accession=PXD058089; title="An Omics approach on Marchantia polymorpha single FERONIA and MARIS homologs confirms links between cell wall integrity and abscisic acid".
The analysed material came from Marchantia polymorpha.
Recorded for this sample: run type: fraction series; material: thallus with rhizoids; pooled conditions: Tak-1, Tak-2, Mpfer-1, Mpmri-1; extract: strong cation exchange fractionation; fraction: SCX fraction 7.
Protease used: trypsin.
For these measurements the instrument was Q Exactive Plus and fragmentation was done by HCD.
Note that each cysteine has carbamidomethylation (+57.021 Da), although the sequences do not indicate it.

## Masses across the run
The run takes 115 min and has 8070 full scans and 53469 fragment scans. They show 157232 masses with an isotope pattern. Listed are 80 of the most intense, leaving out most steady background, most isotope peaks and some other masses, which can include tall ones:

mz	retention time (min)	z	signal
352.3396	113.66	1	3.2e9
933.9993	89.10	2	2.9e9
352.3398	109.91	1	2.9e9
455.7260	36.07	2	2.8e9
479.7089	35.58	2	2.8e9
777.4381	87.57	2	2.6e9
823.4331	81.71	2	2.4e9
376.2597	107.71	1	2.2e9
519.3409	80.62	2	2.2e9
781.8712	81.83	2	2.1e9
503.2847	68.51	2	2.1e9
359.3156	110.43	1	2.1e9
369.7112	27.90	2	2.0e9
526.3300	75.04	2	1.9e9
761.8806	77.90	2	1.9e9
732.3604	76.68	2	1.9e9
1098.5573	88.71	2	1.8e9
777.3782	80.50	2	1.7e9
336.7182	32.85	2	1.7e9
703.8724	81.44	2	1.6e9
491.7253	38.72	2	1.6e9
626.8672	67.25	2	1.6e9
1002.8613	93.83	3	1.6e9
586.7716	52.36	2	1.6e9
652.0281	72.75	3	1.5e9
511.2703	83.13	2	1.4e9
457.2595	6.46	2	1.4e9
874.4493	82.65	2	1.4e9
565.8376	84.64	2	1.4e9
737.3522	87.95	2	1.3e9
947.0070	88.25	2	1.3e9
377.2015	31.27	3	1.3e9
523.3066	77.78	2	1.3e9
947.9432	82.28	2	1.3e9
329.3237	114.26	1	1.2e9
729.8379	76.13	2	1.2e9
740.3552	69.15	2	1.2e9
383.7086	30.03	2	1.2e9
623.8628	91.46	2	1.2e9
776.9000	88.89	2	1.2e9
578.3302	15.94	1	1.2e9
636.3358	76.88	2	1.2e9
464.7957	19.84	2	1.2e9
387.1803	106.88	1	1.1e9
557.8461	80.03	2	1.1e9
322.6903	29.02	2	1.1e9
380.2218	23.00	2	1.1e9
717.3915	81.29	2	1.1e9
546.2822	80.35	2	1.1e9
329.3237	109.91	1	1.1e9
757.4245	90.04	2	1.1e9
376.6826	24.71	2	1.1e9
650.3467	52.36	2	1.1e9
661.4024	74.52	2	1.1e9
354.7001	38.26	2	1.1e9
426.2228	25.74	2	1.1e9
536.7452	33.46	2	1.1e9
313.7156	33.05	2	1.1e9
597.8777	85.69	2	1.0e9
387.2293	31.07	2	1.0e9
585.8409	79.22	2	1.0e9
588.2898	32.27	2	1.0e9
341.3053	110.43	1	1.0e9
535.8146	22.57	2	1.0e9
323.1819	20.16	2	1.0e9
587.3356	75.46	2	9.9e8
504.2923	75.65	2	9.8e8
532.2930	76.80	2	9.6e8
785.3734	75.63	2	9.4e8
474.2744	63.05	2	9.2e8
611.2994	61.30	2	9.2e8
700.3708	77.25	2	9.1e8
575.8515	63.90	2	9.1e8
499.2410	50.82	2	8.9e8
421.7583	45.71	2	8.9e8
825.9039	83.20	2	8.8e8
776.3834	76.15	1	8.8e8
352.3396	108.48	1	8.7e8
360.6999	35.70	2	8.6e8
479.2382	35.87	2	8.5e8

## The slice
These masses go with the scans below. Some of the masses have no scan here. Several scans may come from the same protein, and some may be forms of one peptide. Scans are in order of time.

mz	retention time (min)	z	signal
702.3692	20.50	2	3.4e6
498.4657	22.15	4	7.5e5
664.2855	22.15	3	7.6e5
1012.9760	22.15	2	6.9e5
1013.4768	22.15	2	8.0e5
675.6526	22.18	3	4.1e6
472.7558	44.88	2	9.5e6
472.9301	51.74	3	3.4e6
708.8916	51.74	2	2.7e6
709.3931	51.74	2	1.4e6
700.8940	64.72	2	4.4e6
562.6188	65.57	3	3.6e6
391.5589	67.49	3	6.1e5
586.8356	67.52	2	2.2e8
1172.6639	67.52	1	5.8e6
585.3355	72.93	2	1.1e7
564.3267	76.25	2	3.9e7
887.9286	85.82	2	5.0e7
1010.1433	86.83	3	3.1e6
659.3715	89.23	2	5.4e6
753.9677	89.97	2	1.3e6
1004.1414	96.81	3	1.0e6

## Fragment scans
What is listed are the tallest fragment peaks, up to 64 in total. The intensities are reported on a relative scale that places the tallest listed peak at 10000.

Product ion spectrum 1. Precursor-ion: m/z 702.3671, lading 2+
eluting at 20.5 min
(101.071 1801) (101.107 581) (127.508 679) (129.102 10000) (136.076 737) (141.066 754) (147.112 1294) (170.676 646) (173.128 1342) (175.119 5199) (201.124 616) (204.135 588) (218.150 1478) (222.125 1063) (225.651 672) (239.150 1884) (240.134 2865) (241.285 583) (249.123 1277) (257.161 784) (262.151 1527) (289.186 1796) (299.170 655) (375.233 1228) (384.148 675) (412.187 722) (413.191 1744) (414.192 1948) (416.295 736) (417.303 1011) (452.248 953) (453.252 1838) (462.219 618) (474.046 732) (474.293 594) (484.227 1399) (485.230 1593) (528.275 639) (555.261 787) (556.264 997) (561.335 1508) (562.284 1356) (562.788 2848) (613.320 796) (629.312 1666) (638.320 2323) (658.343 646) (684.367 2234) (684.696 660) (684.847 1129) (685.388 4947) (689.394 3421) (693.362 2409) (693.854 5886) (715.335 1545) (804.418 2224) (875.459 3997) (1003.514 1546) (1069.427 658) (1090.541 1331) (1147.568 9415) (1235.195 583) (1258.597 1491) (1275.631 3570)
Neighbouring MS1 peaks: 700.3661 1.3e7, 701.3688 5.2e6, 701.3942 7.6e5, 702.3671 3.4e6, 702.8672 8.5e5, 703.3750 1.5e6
Peaks accounted for: {"y1": 175.119, "y2": 262.151, "y3": 375.233, "y5": 561.335, "y6": 689.394, "y7": 804.418, "y8": 875.459, "y9": 1003.514, "y10": 1090.541, "y11": 1147.568, "y12": 1275.631, "y12 2+": 638.320, "b2": 257.161, "b7": 715.335, "y12-NH3": 1258.597, "y12-H2O 2+": 629.312, "b2-H2O": 239.150, "b2-NH3": 240.134, "b8-H2O 2+": 413.191, "b11-H2O 2+": 562.788, "a1": 101.107, "parent-H2O 2+": 693.362, "parent-NH3 2+": 693.854, "int LS-CO": 173.128, "int LS": 201.124, "immonium Q": 101.071}
Call: KQGSQADQSVLSR (prob. 99%)

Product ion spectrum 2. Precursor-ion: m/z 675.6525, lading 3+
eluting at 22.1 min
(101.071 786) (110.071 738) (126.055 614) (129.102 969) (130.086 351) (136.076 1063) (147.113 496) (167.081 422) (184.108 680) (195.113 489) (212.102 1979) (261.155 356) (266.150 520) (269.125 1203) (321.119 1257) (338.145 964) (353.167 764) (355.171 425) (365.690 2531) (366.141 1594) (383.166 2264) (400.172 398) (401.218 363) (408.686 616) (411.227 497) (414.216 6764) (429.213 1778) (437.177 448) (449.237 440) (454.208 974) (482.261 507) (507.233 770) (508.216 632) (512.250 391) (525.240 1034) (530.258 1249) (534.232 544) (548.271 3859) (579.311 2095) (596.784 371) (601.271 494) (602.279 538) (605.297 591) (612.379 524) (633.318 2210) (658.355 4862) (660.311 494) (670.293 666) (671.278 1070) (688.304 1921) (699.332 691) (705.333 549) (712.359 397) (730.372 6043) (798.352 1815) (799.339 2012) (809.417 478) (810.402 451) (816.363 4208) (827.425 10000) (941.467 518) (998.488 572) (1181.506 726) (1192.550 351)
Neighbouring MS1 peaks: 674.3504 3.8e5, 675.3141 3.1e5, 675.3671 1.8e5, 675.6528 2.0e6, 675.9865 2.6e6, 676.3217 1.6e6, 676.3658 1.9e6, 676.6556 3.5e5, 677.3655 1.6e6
Peaks accounted for: {"y1": 147.113, "y2": 261.155, "y4": 449.237, "y6": 633.318, "y7": 730.372, "y7 2+": 365.690, "y8": 827.425, "y8 2+": 414.216, "y9": 941.467, "y10": 998.488, "y12 2+": 605.297, "b4": 454.208, "b5": 525.240, "b6": 688.304, "b7": 816.363, "b7 2+": 408.686, "y1-H2O": 129.102, "y1-NH3": 130.086, "y7-H2O": 712.359, "y8-H2O": 809.417, "y8-NH3": 810.402, "y12-NH3": 1192.550, "y12-NH3 2+": 596.784, "b4-NH3": 437.177, "b5-H2O": 507.233, "b5-NH3": 508.216, "b6-H2O": 670.293, "b6-NH3": 671.278, "b7-H2O": 798.352, "b7-NH3": 799.339, "b7-NH3 2+": 400.172, "b10-NH3 2+": 534.232, "b11-NH3": 1181.506, "a1": 101.071, "a6": 660.311, "int PN-CO": 184.108, "int PP": 195.113, "int PN": 212.102, "int PNG": 269.125, "int PNGN": 383.166, "immonium H": 110.071, "immonium Y": 136.076}
Call: QSHTAYQPNGNPPPSSTNK (prob. 99%)

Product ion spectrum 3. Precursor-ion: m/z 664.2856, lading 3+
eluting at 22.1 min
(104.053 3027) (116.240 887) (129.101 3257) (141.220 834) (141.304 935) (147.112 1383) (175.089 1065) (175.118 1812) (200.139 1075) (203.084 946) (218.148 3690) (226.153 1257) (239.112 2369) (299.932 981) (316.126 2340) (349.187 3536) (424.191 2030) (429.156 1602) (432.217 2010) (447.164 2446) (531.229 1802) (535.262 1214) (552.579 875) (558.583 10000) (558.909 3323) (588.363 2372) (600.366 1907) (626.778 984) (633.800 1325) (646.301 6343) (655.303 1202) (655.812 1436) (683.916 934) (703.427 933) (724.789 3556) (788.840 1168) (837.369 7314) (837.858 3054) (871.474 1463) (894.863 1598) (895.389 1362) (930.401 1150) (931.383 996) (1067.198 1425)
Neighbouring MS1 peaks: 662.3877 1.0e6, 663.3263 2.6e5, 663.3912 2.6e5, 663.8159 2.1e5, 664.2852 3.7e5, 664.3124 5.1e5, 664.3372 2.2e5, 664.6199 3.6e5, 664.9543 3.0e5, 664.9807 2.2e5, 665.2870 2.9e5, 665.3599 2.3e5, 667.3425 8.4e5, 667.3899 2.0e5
Peaks accounted for: {"y1": 175.118, "y4": 432.217, "y9 2+": 531.229, "y12 2+": 724.789, "y13 2+": 788.840, "y14 2+": 837.369, "y14 3+": 558.583, "y16 2+": 930.401, "b2": 203.084, "a2": 175.089, "immonium M": 104.053}
Call: MADPKEEEQRDDDAGER (prob. 90%)

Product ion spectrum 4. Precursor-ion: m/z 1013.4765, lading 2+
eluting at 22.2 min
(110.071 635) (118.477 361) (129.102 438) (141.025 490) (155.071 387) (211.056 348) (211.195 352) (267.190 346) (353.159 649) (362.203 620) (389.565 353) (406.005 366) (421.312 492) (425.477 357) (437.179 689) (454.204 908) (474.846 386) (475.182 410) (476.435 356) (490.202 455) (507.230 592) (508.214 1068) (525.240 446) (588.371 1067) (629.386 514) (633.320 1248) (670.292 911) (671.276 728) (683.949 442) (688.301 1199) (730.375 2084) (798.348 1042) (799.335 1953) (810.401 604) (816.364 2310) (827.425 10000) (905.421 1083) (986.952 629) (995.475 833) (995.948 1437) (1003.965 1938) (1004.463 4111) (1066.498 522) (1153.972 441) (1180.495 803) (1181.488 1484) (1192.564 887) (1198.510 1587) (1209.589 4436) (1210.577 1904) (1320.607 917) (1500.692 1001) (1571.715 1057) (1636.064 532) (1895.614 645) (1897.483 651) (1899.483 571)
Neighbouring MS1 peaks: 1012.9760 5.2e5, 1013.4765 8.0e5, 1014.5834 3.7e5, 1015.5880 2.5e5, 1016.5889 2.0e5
Peaks accounted for: {"y3": 362.203, "y6": 633.320, "y7": 730.375, "y8": 827.425, "y12": 1209.589, "y14": 1500.692, "y15": 1571.715, "y17 2+": 905.421, "b3": 353.159, "b4": 454.204, "b5": 525.240, "b6": 688.301, "b7": 816.364, "b11": 1198.510, "y1-H2O": 129.102, "y8-NH3": 810.401, "y12-NH3": 1192.564, "y13-NH3": 1320.607, "b4-NH3": 437.179, "b5-H2O": 507.230, "b5-NH3": 508.214, "b6-H2O": 670.292, "b6-NH3": 671.276, "b7-H2O": 798.348, "b7-NH3": 799.335, "b11-H2O": 1180.495, "b11-NH3": 1181.488, "parent-H2O 2+": 1003.965, "parent-NH3 2+": 1004.463, "immonium H": 110.071}
Call: QSHTAYQPNGNPPPSSTNK picked at isotope +1 (prob. 99%)

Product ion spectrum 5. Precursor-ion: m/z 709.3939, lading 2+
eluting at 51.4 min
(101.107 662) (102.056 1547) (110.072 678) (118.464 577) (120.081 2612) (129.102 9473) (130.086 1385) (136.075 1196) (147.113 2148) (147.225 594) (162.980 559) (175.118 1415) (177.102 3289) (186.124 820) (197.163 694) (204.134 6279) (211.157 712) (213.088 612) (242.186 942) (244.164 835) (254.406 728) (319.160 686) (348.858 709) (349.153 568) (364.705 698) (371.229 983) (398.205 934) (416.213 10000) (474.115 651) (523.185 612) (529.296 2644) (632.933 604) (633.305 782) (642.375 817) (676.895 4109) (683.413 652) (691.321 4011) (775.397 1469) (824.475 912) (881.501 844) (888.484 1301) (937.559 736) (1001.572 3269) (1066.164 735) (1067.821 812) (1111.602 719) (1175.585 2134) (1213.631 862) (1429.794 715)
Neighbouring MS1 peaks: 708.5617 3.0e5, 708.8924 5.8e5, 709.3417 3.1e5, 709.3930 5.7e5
Peaks accounted for: {"y1": 147.113, "y2": 204.134, "y3": 319.160, "y4": 416.213, "y6": 642.375, "y11": 1175.585, "b2": 242.186, "b3": 371.229, "b5": 529.296, "b7": 775.397, "b8": 888.484, "b9": 1001.572, "y1-H2O": 129.102, "y1-NH3": 130.086, "y2-H2O": 186.124, "y4-H2O": 398.205, "y9-CH4SO": 881.501, "y11-CH4SO": 1111.602, "a1": 101.107, "parent-CH4SO 2+": 676.895, "int PD": 213.088, "immonium E": 102.056}
Call: KIETGM(ox)VILPDGK picked at isotope +1 (prob. 99%)

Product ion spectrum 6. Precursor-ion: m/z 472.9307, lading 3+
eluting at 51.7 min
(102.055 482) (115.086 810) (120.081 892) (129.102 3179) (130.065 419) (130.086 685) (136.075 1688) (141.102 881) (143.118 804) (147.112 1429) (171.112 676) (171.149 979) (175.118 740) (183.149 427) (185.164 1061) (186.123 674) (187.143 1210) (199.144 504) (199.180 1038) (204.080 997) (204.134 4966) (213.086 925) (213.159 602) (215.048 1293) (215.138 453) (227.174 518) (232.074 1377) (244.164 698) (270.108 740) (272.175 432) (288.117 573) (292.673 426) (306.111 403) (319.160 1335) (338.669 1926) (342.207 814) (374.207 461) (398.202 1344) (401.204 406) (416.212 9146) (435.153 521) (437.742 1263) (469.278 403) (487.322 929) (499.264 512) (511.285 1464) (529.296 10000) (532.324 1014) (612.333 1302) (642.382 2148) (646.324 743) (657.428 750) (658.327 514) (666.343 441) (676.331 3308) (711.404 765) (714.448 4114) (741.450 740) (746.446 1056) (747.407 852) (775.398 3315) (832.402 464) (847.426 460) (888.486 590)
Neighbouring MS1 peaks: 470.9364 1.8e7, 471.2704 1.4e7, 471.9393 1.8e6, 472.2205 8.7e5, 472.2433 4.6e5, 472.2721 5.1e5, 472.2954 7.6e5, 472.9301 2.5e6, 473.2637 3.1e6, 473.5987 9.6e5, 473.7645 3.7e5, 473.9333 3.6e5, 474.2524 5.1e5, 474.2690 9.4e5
Peaks accounted for: {"y1": 147.112, "y2": 204.134, "y3": 319.160, "y4": 416.212, "y6": 642.382, "y7": 741.450, "b5": 529.296, "b6": 676.331, "b6 2+": 338.669, "b7": 775.398, "b8": 888.486, "y1-H2O": 129.102, "y1-NH3": 130.086, "y2-H2O": 186.123, "y4-H2O": 398.202, "b5-H2O": 511.285, "b6-CH4SO": 612.333, "b7-CH4SO": 711.404, "a7": 747.407, "int VI-CO": 185.164, "int IL-CO": 199.180, "int PD": 213.086, "int VI": 213.159, "int IL": 227.174, "int PDG": 270.108, "int ETG": 288.117, "int TGM(ox)": 306.111, "int IETG": 401.204, "int ETGM(ox)": 435.153, "immonium E": 102.055}
Call: KIETGM(ox)VILPDGK (prob. 99%)

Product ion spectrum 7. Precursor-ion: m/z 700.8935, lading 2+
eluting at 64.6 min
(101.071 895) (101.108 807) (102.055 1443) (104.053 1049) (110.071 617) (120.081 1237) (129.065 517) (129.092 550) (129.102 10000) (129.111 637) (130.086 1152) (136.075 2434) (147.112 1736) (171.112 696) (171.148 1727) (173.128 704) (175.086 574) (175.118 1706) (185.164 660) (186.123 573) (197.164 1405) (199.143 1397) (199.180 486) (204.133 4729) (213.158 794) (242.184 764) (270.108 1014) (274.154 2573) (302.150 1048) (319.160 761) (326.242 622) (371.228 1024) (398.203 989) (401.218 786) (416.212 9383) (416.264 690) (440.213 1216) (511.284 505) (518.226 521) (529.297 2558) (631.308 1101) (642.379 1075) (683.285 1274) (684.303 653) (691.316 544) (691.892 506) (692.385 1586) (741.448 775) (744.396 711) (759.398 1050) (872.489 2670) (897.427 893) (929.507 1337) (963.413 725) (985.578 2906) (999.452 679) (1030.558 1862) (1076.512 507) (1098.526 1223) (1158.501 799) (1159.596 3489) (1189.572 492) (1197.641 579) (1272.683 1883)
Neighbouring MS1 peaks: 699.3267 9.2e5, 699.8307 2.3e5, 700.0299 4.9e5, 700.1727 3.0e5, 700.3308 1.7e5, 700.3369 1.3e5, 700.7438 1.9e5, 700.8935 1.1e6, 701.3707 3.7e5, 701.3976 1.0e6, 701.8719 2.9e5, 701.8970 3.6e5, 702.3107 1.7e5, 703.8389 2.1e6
Relative to scan 6, this peptide measures about 16.00 Da lighter. Shared peaks include scan 6's b5, y1, y2, y3, y4, y6 and y7. Moved by the same mass: that scan's b7 to 759.398, b8 to 872.489.
Peaks accounted for: {"y1": 147.112, "y2": 204.133, "y3": 319.160, "y4": 416.212, "y6": 642.379, "y7": 741.448, "y9": 929.507, "y10": 1030.558, "y11": 1159.596, "y12": 1272.683, "b2": 242.184, "b3": 371.228, "b5": 529.297, "b7": 759.398, "b8": 872.489, "b9": 985.578, "b11": 1197.641, "y1-H2O": 129.102, "y1-NH3": 130.086, "y2-H2O": 186.123, "y4-H2O": 398.203, "b5-H2O": 511.284, "a1": 101.108, "parent-H2O 2+": 691.892, "parent-NH3 2+": 692.385, "int VI-CO": 185.164, "int VI": 213.158, "int PDG": 270.108, "int VIL": 326.242, "int GMVI": 401.218, "immonium E": 102.055, "immonium M": 104.053}
Call: KIETGMVILPDGK (prob. 99%)

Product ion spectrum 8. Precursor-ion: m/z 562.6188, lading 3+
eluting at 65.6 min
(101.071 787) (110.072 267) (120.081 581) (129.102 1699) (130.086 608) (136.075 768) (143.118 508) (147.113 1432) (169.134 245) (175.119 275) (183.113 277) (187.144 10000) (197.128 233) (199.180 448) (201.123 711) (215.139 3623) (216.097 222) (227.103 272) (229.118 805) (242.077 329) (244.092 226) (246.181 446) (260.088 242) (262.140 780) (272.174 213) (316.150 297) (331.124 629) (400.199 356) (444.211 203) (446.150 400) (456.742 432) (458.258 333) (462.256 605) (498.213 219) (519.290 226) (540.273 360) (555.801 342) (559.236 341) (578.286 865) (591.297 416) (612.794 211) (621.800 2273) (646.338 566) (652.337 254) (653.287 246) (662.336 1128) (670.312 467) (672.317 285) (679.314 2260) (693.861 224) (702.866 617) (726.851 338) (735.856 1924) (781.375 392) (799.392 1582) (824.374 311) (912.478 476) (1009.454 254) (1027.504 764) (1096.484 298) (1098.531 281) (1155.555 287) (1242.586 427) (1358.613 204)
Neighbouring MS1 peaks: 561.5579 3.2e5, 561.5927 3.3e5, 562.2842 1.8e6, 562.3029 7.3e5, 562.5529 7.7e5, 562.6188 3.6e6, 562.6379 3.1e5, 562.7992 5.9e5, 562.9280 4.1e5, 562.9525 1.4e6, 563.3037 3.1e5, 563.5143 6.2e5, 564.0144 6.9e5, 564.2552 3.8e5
Peaks accounted for: {"y1": 147.113, "y2": 262.140, "y4": 462.256, "y5": 591.297, "y6": 662.336, "y7": 799.392, "y7 2+": 400.199, "y8": 912.478, "y8 2+": 456.742, "y9": 1027.504, "y10": 1098.531, "y11": 1155.555, "y11 2+": 578.286, "y12": 1242.586, "y12 2+": 621.800, "y13 2+": 679.314, "y14 2+": 735.856, "b2": 215.139, "y1-H2O": 129.102, "y1-NH3": 130.086, "y12-H2O 2+": 612.794, "y13-H2O 2+": 670.312, "y14-H2O 2+": 726.851, "b2-H2O": 197.128, "a2": 187.144, "int SL-H2O": 183.113, "int SL": 201.123, "int SGA": 216.097, "int LD": 229.118, "int DSG-H2O": 242.077, "int GAD": 244.092, "int DSG": 260.088, "int LDS": 316.150, "int DSGA": 331.124, "immonium H": 110.072}
Call: TLLDSGADIHAESLDK picked at isotope +1 (prob. 99%)

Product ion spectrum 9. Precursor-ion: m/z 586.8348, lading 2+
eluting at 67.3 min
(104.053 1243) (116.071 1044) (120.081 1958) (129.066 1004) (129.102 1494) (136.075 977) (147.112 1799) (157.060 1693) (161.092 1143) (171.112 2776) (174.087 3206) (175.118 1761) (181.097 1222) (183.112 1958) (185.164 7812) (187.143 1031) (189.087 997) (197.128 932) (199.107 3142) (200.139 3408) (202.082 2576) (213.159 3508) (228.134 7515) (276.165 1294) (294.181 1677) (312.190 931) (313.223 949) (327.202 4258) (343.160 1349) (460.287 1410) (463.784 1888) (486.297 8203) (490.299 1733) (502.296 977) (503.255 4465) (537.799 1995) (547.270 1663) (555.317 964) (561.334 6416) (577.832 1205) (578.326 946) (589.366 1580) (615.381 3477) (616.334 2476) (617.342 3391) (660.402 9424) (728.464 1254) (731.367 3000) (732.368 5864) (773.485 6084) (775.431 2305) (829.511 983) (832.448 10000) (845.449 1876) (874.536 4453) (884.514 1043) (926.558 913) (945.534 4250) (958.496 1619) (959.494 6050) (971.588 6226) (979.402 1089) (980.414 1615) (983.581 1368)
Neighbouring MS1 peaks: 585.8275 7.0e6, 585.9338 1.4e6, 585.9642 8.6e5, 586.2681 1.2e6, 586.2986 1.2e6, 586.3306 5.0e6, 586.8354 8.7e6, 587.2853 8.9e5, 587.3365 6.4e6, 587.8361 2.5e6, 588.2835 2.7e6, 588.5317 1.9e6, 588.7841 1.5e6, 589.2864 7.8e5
Peaks accounted for: {"y1": 175.118, "y5": 503.255, "y6": 616.334, "y7": 731.367, "y9": 958.496, "b2": 213.159, "b3": 327.202, "b5": 555.317, "a2": 185.164, "y6 iso1": 617.342, "y7 iso1": 732.368, "y9 iso1": 959.494}
Call: LVNIDLPSSGR picked at isotope +2 (prob. 90%)
Probably mixed in: NSPTLVTALTR/2 at m/z 586.84, with b2 202.082, y2 276.165, y4 460.287, y5 561.334, y6 660.402, y7 773.485, y8 874.536, y9 971.588

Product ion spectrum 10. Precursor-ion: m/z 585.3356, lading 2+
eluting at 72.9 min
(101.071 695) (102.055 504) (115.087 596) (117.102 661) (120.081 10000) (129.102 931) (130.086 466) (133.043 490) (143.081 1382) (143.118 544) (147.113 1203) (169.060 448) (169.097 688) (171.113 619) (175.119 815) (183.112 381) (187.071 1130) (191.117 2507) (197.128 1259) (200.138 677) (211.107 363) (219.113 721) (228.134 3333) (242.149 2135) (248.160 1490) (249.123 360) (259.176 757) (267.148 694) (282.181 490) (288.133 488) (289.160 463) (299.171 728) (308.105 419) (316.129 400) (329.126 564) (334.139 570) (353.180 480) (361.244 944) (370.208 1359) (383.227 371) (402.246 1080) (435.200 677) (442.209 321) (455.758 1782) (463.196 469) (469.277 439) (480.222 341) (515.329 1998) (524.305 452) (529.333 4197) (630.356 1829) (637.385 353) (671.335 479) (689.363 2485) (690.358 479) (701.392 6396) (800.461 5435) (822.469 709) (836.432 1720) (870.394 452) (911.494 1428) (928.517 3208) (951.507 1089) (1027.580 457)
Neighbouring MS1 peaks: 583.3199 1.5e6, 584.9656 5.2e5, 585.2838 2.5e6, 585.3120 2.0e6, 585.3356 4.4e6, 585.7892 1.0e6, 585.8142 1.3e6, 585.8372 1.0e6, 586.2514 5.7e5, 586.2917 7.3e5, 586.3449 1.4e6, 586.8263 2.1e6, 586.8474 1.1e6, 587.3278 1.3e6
Peaks accounted for: {"y1": 175.119, "y2": 289.160, "y3": 402.246, "y4": 515.329, "y5": 630.356, "y6": 701.392, "y7": 800.461, "y8": 928.517, "y9": 1027.580, "b2": 143.081, "b3": 242.149, "b4": 370.208, "b5": 469.277, "y8-NH3": 911.494, "y8-H2O 2+": 455.758, "b4-NH3": 353.180, "a2": 115.087, "int AVQ": 299.171, "immonium Q": 101.071}
Call: AAVQVADILNR (prob. 99%)
Probably mixed in: EGFFCPAITK/2 at m/z 585.29, with y1 147.113, b2 187.071, y2 248.160, b3 334.139, y3 361.244, y5 529.333, y6 689.363, y7 836.432

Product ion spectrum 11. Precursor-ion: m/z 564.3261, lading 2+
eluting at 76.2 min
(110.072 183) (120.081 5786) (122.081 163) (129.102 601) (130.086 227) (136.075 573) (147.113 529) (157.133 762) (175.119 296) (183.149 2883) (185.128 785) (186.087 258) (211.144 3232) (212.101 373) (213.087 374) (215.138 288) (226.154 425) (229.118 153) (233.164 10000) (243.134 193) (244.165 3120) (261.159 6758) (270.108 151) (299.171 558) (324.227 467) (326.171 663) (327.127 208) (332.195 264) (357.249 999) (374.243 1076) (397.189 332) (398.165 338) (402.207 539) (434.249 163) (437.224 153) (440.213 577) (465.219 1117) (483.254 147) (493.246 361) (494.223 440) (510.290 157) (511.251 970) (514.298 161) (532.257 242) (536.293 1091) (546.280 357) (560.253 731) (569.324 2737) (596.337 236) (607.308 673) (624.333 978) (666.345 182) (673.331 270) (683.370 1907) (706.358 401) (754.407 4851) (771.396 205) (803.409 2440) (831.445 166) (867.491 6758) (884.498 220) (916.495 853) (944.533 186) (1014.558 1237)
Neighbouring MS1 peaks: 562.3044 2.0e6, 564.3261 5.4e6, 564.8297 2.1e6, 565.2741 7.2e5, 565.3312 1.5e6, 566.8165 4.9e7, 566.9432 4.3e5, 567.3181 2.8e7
Peaks accounted for: {"y1": 147.113, "y2": 244.165, "y3": 357.249, "y5": 569.324, "y6": 683.370, "y7": 754.407, "y8": 867.491, "y8 2+": 434.249, "y9": 1014.558, "b2": 261.159, "b3": 374.243, "b7": 771.396, "y1-H2O": 129.102, "y1-NH3": 130.086, "y2-H2O": 226.154, "y6-NH3": 666.345, "a2": 233.164, "int LA-CO": 157.133, "int LP-CO": 183.149, "int LA": 185.128, "int AN": 186.087, "int LP": 211.144, "int NP": 212.101, "int PD": 213.087, "int DL": 229.118, "int LAN": 299.171, "int PDL": 326.171, "int NPD": 327.127, "int FLA": 332.195, "int ANPD": 398.165, "int NPDL": 440.213, "immonium F": 120.081}
Call: LFLANPDLPK (prob. 99%)

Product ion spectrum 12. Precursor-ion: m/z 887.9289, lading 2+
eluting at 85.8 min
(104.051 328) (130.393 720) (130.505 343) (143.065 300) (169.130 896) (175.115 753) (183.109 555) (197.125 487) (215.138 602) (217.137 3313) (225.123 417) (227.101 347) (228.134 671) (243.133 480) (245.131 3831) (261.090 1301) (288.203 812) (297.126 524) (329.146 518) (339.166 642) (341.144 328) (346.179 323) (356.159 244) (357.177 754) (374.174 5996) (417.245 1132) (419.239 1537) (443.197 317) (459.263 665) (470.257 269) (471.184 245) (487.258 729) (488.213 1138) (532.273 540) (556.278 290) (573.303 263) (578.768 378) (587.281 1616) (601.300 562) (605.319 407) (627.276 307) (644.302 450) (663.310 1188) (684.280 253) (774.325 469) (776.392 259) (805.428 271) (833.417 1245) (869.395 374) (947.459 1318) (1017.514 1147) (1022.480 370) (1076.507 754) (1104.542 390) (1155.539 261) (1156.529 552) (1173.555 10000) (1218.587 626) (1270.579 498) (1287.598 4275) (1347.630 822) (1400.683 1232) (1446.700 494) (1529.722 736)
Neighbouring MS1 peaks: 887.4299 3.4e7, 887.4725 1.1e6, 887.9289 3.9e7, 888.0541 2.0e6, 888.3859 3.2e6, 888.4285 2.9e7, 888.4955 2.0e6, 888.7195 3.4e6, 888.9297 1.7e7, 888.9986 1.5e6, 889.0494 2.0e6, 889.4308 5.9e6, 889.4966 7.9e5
Peaks accounted for: {"y2": 288.203, "y3": 417.245, "y4": 532.273, "y5": 663.310, "y6": 776.392, "y7": 833.417, "y8": 947.459, "y9": 1076.507, "y10": 1173.555, "y10 2+": 587.281, "y11": 1287.598, "y11 2+": 644.302, "y12": 1400.683, "y13": 1529.722, "b2": 245.131, "b3": 374.174, "b4": 487.258, "b5": 601.300, "y10-H2O": 1155.539, "y10-NH3": 1156.529, "y10-NH3 2+": 578.768, "y11-NH3": 1270.579, "b3-H2O": 356.159, "a2": 217.137, "a3": 346.179, "a4": 459.263, "a5": 573.303, "int EI-CO": 215.138, "int EI-H2O": 225.123, "int PE": 227.101, "int IN": 228.134, "int EI": 243.133, "int ME": 261.090, "int EIN-H2O": 339.166, "int NPE": 341.144, "int EIN": 357.177, "int MEIN": 488.213, "immonium M": 104.051}
Call: IMEINPENGIMDELR picked at isotope +1 (prob. 90%)

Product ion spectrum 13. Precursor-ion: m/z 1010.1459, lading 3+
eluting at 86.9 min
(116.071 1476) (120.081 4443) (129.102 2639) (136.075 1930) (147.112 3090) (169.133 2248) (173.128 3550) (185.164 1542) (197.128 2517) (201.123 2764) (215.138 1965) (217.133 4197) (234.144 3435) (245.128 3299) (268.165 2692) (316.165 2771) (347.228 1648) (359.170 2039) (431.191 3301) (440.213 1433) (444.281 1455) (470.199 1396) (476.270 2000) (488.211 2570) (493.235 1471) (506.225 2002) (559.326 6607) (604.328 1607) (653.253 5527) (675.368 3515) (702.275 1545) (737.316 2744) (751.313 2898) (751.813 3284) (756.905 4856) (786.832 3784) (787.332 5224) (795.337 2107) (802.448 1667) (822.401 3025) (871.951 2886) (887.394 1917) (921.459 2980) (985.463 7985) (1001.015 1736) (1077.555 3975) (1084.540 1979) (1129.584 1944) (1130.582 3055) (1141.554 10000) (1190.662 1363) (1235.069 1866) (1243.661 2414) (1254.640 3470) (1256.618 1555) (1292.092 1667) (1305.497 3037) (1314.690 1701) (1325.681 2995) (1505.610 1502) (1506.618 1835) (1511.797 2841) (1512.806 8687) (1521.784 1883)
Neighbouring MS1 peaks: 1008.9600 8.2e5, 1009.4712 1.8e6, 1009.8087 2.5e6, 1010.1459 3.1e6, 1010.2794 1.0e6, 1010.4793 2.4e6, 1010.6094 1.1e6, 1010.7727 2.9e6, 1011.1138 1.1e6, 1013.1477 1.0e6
Peaks accounted for: {"y1": 147.112, "y2": 234.144, "y3": 347.228, "y4": 476.270, "y5": 604.328, "y6": 675.368, "y7": 822.401, "y8": 985.463, "y8 2+": 493.235, "y9": 1084.540, "y10": 1141.554, "y11": 1254.640, "y12": 1325.681, "y14": 1521.784, "b2": 201.123, "b14": 1505.610, "y1-H2O": 129.102, "y10-CH4SO": 1077.555, "a2": 173.128, "int PVA": 268.165, "int PFA": 316.165, "int PFAD": 431.191, "immonium F": 120.081, "immonium Y": 136.075, "b14 iso1": 1506.618}
Call: LSPFADYGEAHDSDPVALGVYM(ox)AQELSK picked at isotope +2 (prob. 99%)

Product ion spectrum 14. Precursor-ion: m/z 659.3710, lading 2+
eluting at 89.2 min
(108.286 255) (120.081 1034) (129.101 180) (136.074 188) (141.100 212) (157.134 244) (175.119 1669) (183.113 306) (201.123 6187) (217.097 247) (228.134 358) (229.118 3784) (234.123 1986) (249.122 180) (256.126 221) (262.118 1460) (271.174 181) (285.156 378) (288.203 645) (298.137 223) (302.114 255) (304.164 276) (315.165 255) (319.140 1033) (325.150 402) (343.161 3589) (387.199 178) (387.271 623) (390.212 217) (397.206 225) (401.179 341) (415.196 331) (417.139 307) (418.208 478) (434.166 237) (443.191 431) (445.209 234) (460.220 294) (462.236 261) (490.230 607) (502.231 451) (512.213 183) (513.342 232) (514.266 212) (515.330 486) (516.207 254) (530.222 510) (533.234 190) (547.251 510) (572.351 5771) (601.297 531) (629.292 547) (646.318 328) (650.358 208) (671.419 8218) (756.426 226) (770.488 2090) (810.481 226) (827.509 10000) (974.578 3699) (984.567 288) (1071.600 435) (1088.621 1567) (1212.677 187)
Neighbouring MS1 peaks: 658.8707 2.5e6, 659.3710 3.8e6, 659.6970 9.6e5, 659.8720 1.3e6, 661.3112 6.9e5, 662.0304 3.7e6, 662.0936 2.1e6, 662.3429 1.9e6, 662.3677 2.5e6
Peaks accounted for: {"y1": 175.119, "y2": 288.203, "y3": 387.271, "y4": 515.330, "y5": 572.351, "y6": 671.419, "y7": 770.488, "y8": 827.509, "y9": 974.578, "y10": 1088.621, "b2": 229.118, "b3": 343.161, "b4": 490.230, "b5": 547.251, "b6": 646.318, "y2-NH3": 271.174, "y8-NH3": 810.481, "y10-NH3": 1071.600, "b3-H2O": 325.150, "b5-NH3": 530.222, "b6-NH3": 629.292, "a2": 201.123, "a3": 315.165, "a4": 462.236, "parent-NH3 2+": 650.358, "int LN": 228.134, "int NF-CO": 234.123, "int NF": 262.118, "int VGQ": 285.156, "int FGV": 304.164, "int NFG": 319.140, "int NFGV": 418.208, "immonium F": 120.081}
Call: DLNFGVVGQVLR picked at isotope +1 (prob. 99%)

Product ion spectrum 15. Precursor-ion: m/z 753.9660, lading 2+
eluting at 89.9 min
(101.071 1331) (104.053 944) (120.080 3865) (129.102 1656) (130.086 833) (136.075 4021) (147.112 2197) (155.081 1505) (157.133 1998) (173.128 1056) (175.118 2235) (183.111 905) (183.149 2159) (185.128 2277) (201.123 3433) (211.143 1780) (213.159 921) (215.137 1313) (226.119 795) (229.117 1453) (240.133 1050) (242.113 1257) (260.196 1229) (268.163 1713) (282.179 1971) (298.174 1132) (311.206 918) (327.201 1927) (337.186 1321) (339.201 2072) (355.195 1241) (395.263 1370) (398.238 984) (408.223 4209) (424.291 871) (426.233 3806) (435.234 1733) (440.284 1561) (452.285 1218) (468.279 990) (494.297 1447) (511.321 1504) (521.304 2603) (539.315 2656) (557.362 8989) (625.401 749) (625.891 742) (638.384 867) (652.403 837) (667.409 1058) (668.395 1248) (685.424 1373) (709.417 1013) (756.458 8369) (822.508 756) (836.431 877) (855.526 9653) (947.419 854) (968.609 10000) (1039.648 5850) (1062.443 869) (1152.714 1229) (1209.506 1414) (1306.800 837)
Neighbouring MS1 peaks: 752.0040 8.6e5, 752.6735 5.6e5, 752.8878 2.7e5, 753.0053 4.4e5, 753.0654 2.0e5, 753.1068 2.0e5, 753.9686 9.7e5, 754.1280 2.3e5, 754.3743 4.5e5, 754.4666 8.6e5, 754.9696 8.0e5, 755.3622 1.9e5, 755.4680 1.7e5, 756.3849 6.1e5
Peaks accounted for: {"y1": 147.112, "y2": 260.196, "y5": 557.362, "y6": 685.424, "y7": 756.458, "y8": 855.526, "y9": 968.609, "y10": 1039.648, "y12 2+": 625.401, "y13": 1306.800, "b2": 201.123, "b4": 355.195, "b5": 468.279, "b6": 539.315, "b7": 652.403, "b9": 822.508, "y1-H2O": 129.102, "y1-NH3": 130.086, "y6-H2O": 667.409, "y6-NH3": 668.395, "y10-H2O 2+": 511.321, "b2-H2O": 183.111, "b3-H2O": 240.133, "b4-H2O": 337.186, "b6-H2O": 521.304, "a2": 173.128, "a4": 327.201, "a5": 440.284, "int GP": 155.081, "int LA-CO": 157.133, "int PL-CO": 183.149, "int LA": 185.128, "int PL": 211.143, "int LV": 213.159, "int QP": 226.119, "int SGP": 242.113, "int GPL": 268.163, "int PLA": 282.179, "int PSL": 298.174, "int GPLA": 339.201, "int PLAL": 395.263, "int QPSL": 426.233, "immonium Q": 101.071}
Call: LSGPLALVAQPSLLK (prob. 99%)

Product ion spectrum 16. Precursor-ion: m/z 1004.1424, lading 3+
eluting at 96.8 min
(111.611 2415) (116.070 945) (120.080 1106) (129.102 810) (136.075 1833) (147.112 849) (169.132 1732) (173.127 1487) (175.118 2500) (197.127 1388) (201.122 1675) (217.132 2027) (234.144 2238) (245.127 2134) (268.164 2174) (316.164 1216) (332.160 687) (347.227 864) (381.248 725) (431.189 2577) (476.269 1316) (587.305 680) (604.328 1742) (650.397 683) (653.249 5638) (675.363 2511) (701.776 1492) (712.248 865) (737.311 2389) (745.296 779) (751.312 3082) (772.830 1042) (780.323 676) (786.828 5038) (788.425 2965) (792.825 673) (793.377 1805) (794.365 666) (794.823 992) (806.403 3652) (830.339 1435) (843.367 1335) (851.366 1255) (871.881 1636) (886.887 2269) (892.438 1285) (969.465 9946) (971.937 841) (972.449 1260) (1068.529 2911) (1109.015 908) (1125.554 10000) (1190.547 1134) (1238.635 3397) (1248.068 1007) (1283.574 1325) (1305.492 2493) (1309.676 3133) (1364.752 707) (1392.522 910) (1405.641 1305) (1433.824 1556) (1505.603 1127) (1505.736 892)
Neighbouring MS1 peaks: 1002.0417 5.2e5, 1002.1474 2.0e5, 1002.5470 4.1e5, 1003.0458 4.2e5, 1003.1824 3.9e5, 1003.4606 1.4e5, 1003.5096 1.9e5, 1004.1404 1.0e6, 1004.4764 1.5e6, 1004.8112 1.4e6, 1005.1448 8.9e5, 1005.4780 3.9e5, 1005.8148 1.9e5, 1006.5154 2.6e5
Peaks accounted for: {"y1": 147.112, "y2": 234.144, "y3": 347.227, "y4": 476.269, "y5": 604.328, "y6": 675.363, "y7": 806.403, "y8": 969.465, "y9": 1068.529, "y10": 1125.554, "y11": 1238.635, "y12": 1309.676, "y21 2+": 1109.015, "y22 2+": 1190.547, "y23 2+": 1248.068, "y24 2+": 1283.574, "y26 2+": 1405.641, "b2": 201.122, "b7": 794.365, "b14": 1505.603, "b16 2+": 851.366, "b17 2+": 886.887, "b19 2+": 971.937, "y1-H2O": 129.102, "y5-NH3": 587.305, "b15-H2O 2+": 792.825, "a2": 173.127, "int PV-CO": 169.132, "int PV": 197.127, "int PF-CO": 217.132, "int PF": 245.127, "int PVA": 268.164, "int PFA": 316.164, "int SPF": 332.160, "int PVAL": 381.248, "int PFAD": 431.189, "immonium F": 120.080, "immonium Y": 136.075}
Call: LSPFADYGEAHDSDPVALGVYMAQELSK (prob. 99%)

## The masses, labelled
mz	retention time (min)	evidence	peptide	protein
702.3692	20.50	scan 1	KQGSQADQSVLSR	SM/Sec1-family protein (A0AAF6BA78)
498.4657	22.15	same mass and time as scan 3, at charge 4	MADPKEEEQRDDDAGER	MI domain-containing protein (A0A176VIT2)
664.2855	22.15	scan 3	MADPKEEEQRDDDAGER	MI domain-containing protein (A0A176VIT2)
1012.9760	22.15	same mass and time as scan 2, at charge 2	QSHTAYQPNGNPPPSSTNK	NADH:flavin oxidoreductase/NADH oxidase N-terminal domain-containing protein (A0A176WJK5)
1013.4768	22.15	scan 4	QSHTAYQPNGNPPPSSTNK picked at isotope +1	NADH:flavin oxidoreductase/NADH oxidase N-terminal domain-containing protein (A0A176WJK5)
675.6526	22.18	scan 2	QSHTAYQPNGNPPPSSTNK	NADH:flavin oxidoreductase/NADH oxidase N-terminal domain-containing protein (A0A176WJK5)
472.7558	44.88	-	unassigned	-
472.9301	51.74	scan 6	KIETGM(ox)VILPDGK	NADH:flavin oxidoreductase/NADH oxidase N-terminal domain-containing protein (A0A176WJK5)
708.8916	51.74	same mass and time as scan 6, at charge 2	KIETGM(ox)VILPDGK	NADH:flavin oxidoreductase/NADH oxidase N-terminal domain-containing protein (A0A176WJK5)
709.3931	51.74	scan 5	KIETGM(ox)VILPDGK picked at isotope +1	NADH:flavin oxidoreductase/NADH oxidase N-terminal domain-containing protein (A0A176WJK5)
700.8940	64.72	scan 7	KIETGMVILPDGK	NADH:flavin oxidoreductase/NADH oxidase N-terminal domain-containing protein (A0A176WJK5)
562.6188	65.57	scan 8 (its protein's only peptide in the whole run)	TLLDSGADIHAESLDK picked at isotope +1	ABC-type xenobiotic transporter (A0A176WGJ2) (rests on one peptide)
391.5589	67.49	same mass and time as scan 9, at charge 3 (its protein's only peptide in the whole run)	LVNIDLPSSGR picked at isotope +2	ABC-type xenobiotic transporter (A0A176WGJ2) (rests on one peptide)
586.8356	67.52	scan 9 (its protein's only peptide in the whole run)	LVNIDLPSSGR picked at isotope +2	ABC-type xenobiotic transporter (A0A176WGJ2) (rests on one peptide)
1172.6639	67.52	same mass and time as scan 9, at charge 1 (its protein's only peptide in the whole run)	LVNIDLPSSGR picked at isotope +2	ABC-type xenobiotic transporter (A0A176WGJ2) (rests on one peptide)
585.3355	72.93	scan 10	AAVQVADILNR	SM/Sec1-family protein (A0AAF6BA78)
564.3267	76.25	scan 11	LFLANPDLPK	NADH:flavin oxidoreductase/NADH oxidase N-terminal domain-containing protein (A0A176WJK5)
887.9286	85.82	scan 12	IMEINPENGIMDELR picked at isotope +1	Histidine kinase/HSP90-like ATPase domain-containing protein (A0A176VW23)
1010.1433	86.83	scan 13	LSPFADYGEAHDSDPVALGVYM(ox)AQELSK picked at isotope +2	NADH:flavin oxidoreductase/NADH oxidase N-terminal domain-containing protein (A0A176WJK5)
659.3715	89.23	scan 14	DLNFGVVGQVLR picked at isotope +1	SM/Sec1-family protein (A0AAF6BA78)
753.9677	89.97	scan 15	LSGPLALVAQPSLLK	SM/Sec1-family protein (A0AAF6BA78)
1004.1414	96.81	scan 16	LSPFADYGEAHDSDPVALGVYMAQELSK	NADH:flavin oxidoreductase/NADH oxidase N-terminal domain-containing protein (A0A176WJK5)

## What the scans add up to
- Scans 1, 10, 14 and 15: 4 peptides of SM/Sec1-family protein (Mp_4g15500, A0AAF6BA78). These scans cover residues 44-58, 198-208, 296-307 and 520-532 of its 606 residues.
- Scans 2, 4, 5, 6, 7, 11, 13 and 16: 4 peptides of NADH:flavin oxidoreductase/NADH oxidase N-terminal domain-containing protein (AXG93_4123s1130, A0A176WJK5). These scans cover residues 121-152, 246-273 and 338-347 of its 383 residues.
- Scans 8 and 9: 2 peptides of ABC-type xenobiotic transporter (AXG93_1962s1230, A0A176WGJ2). These scans cover residues 1600-1610 and 1663-1678 of its 1706 residues.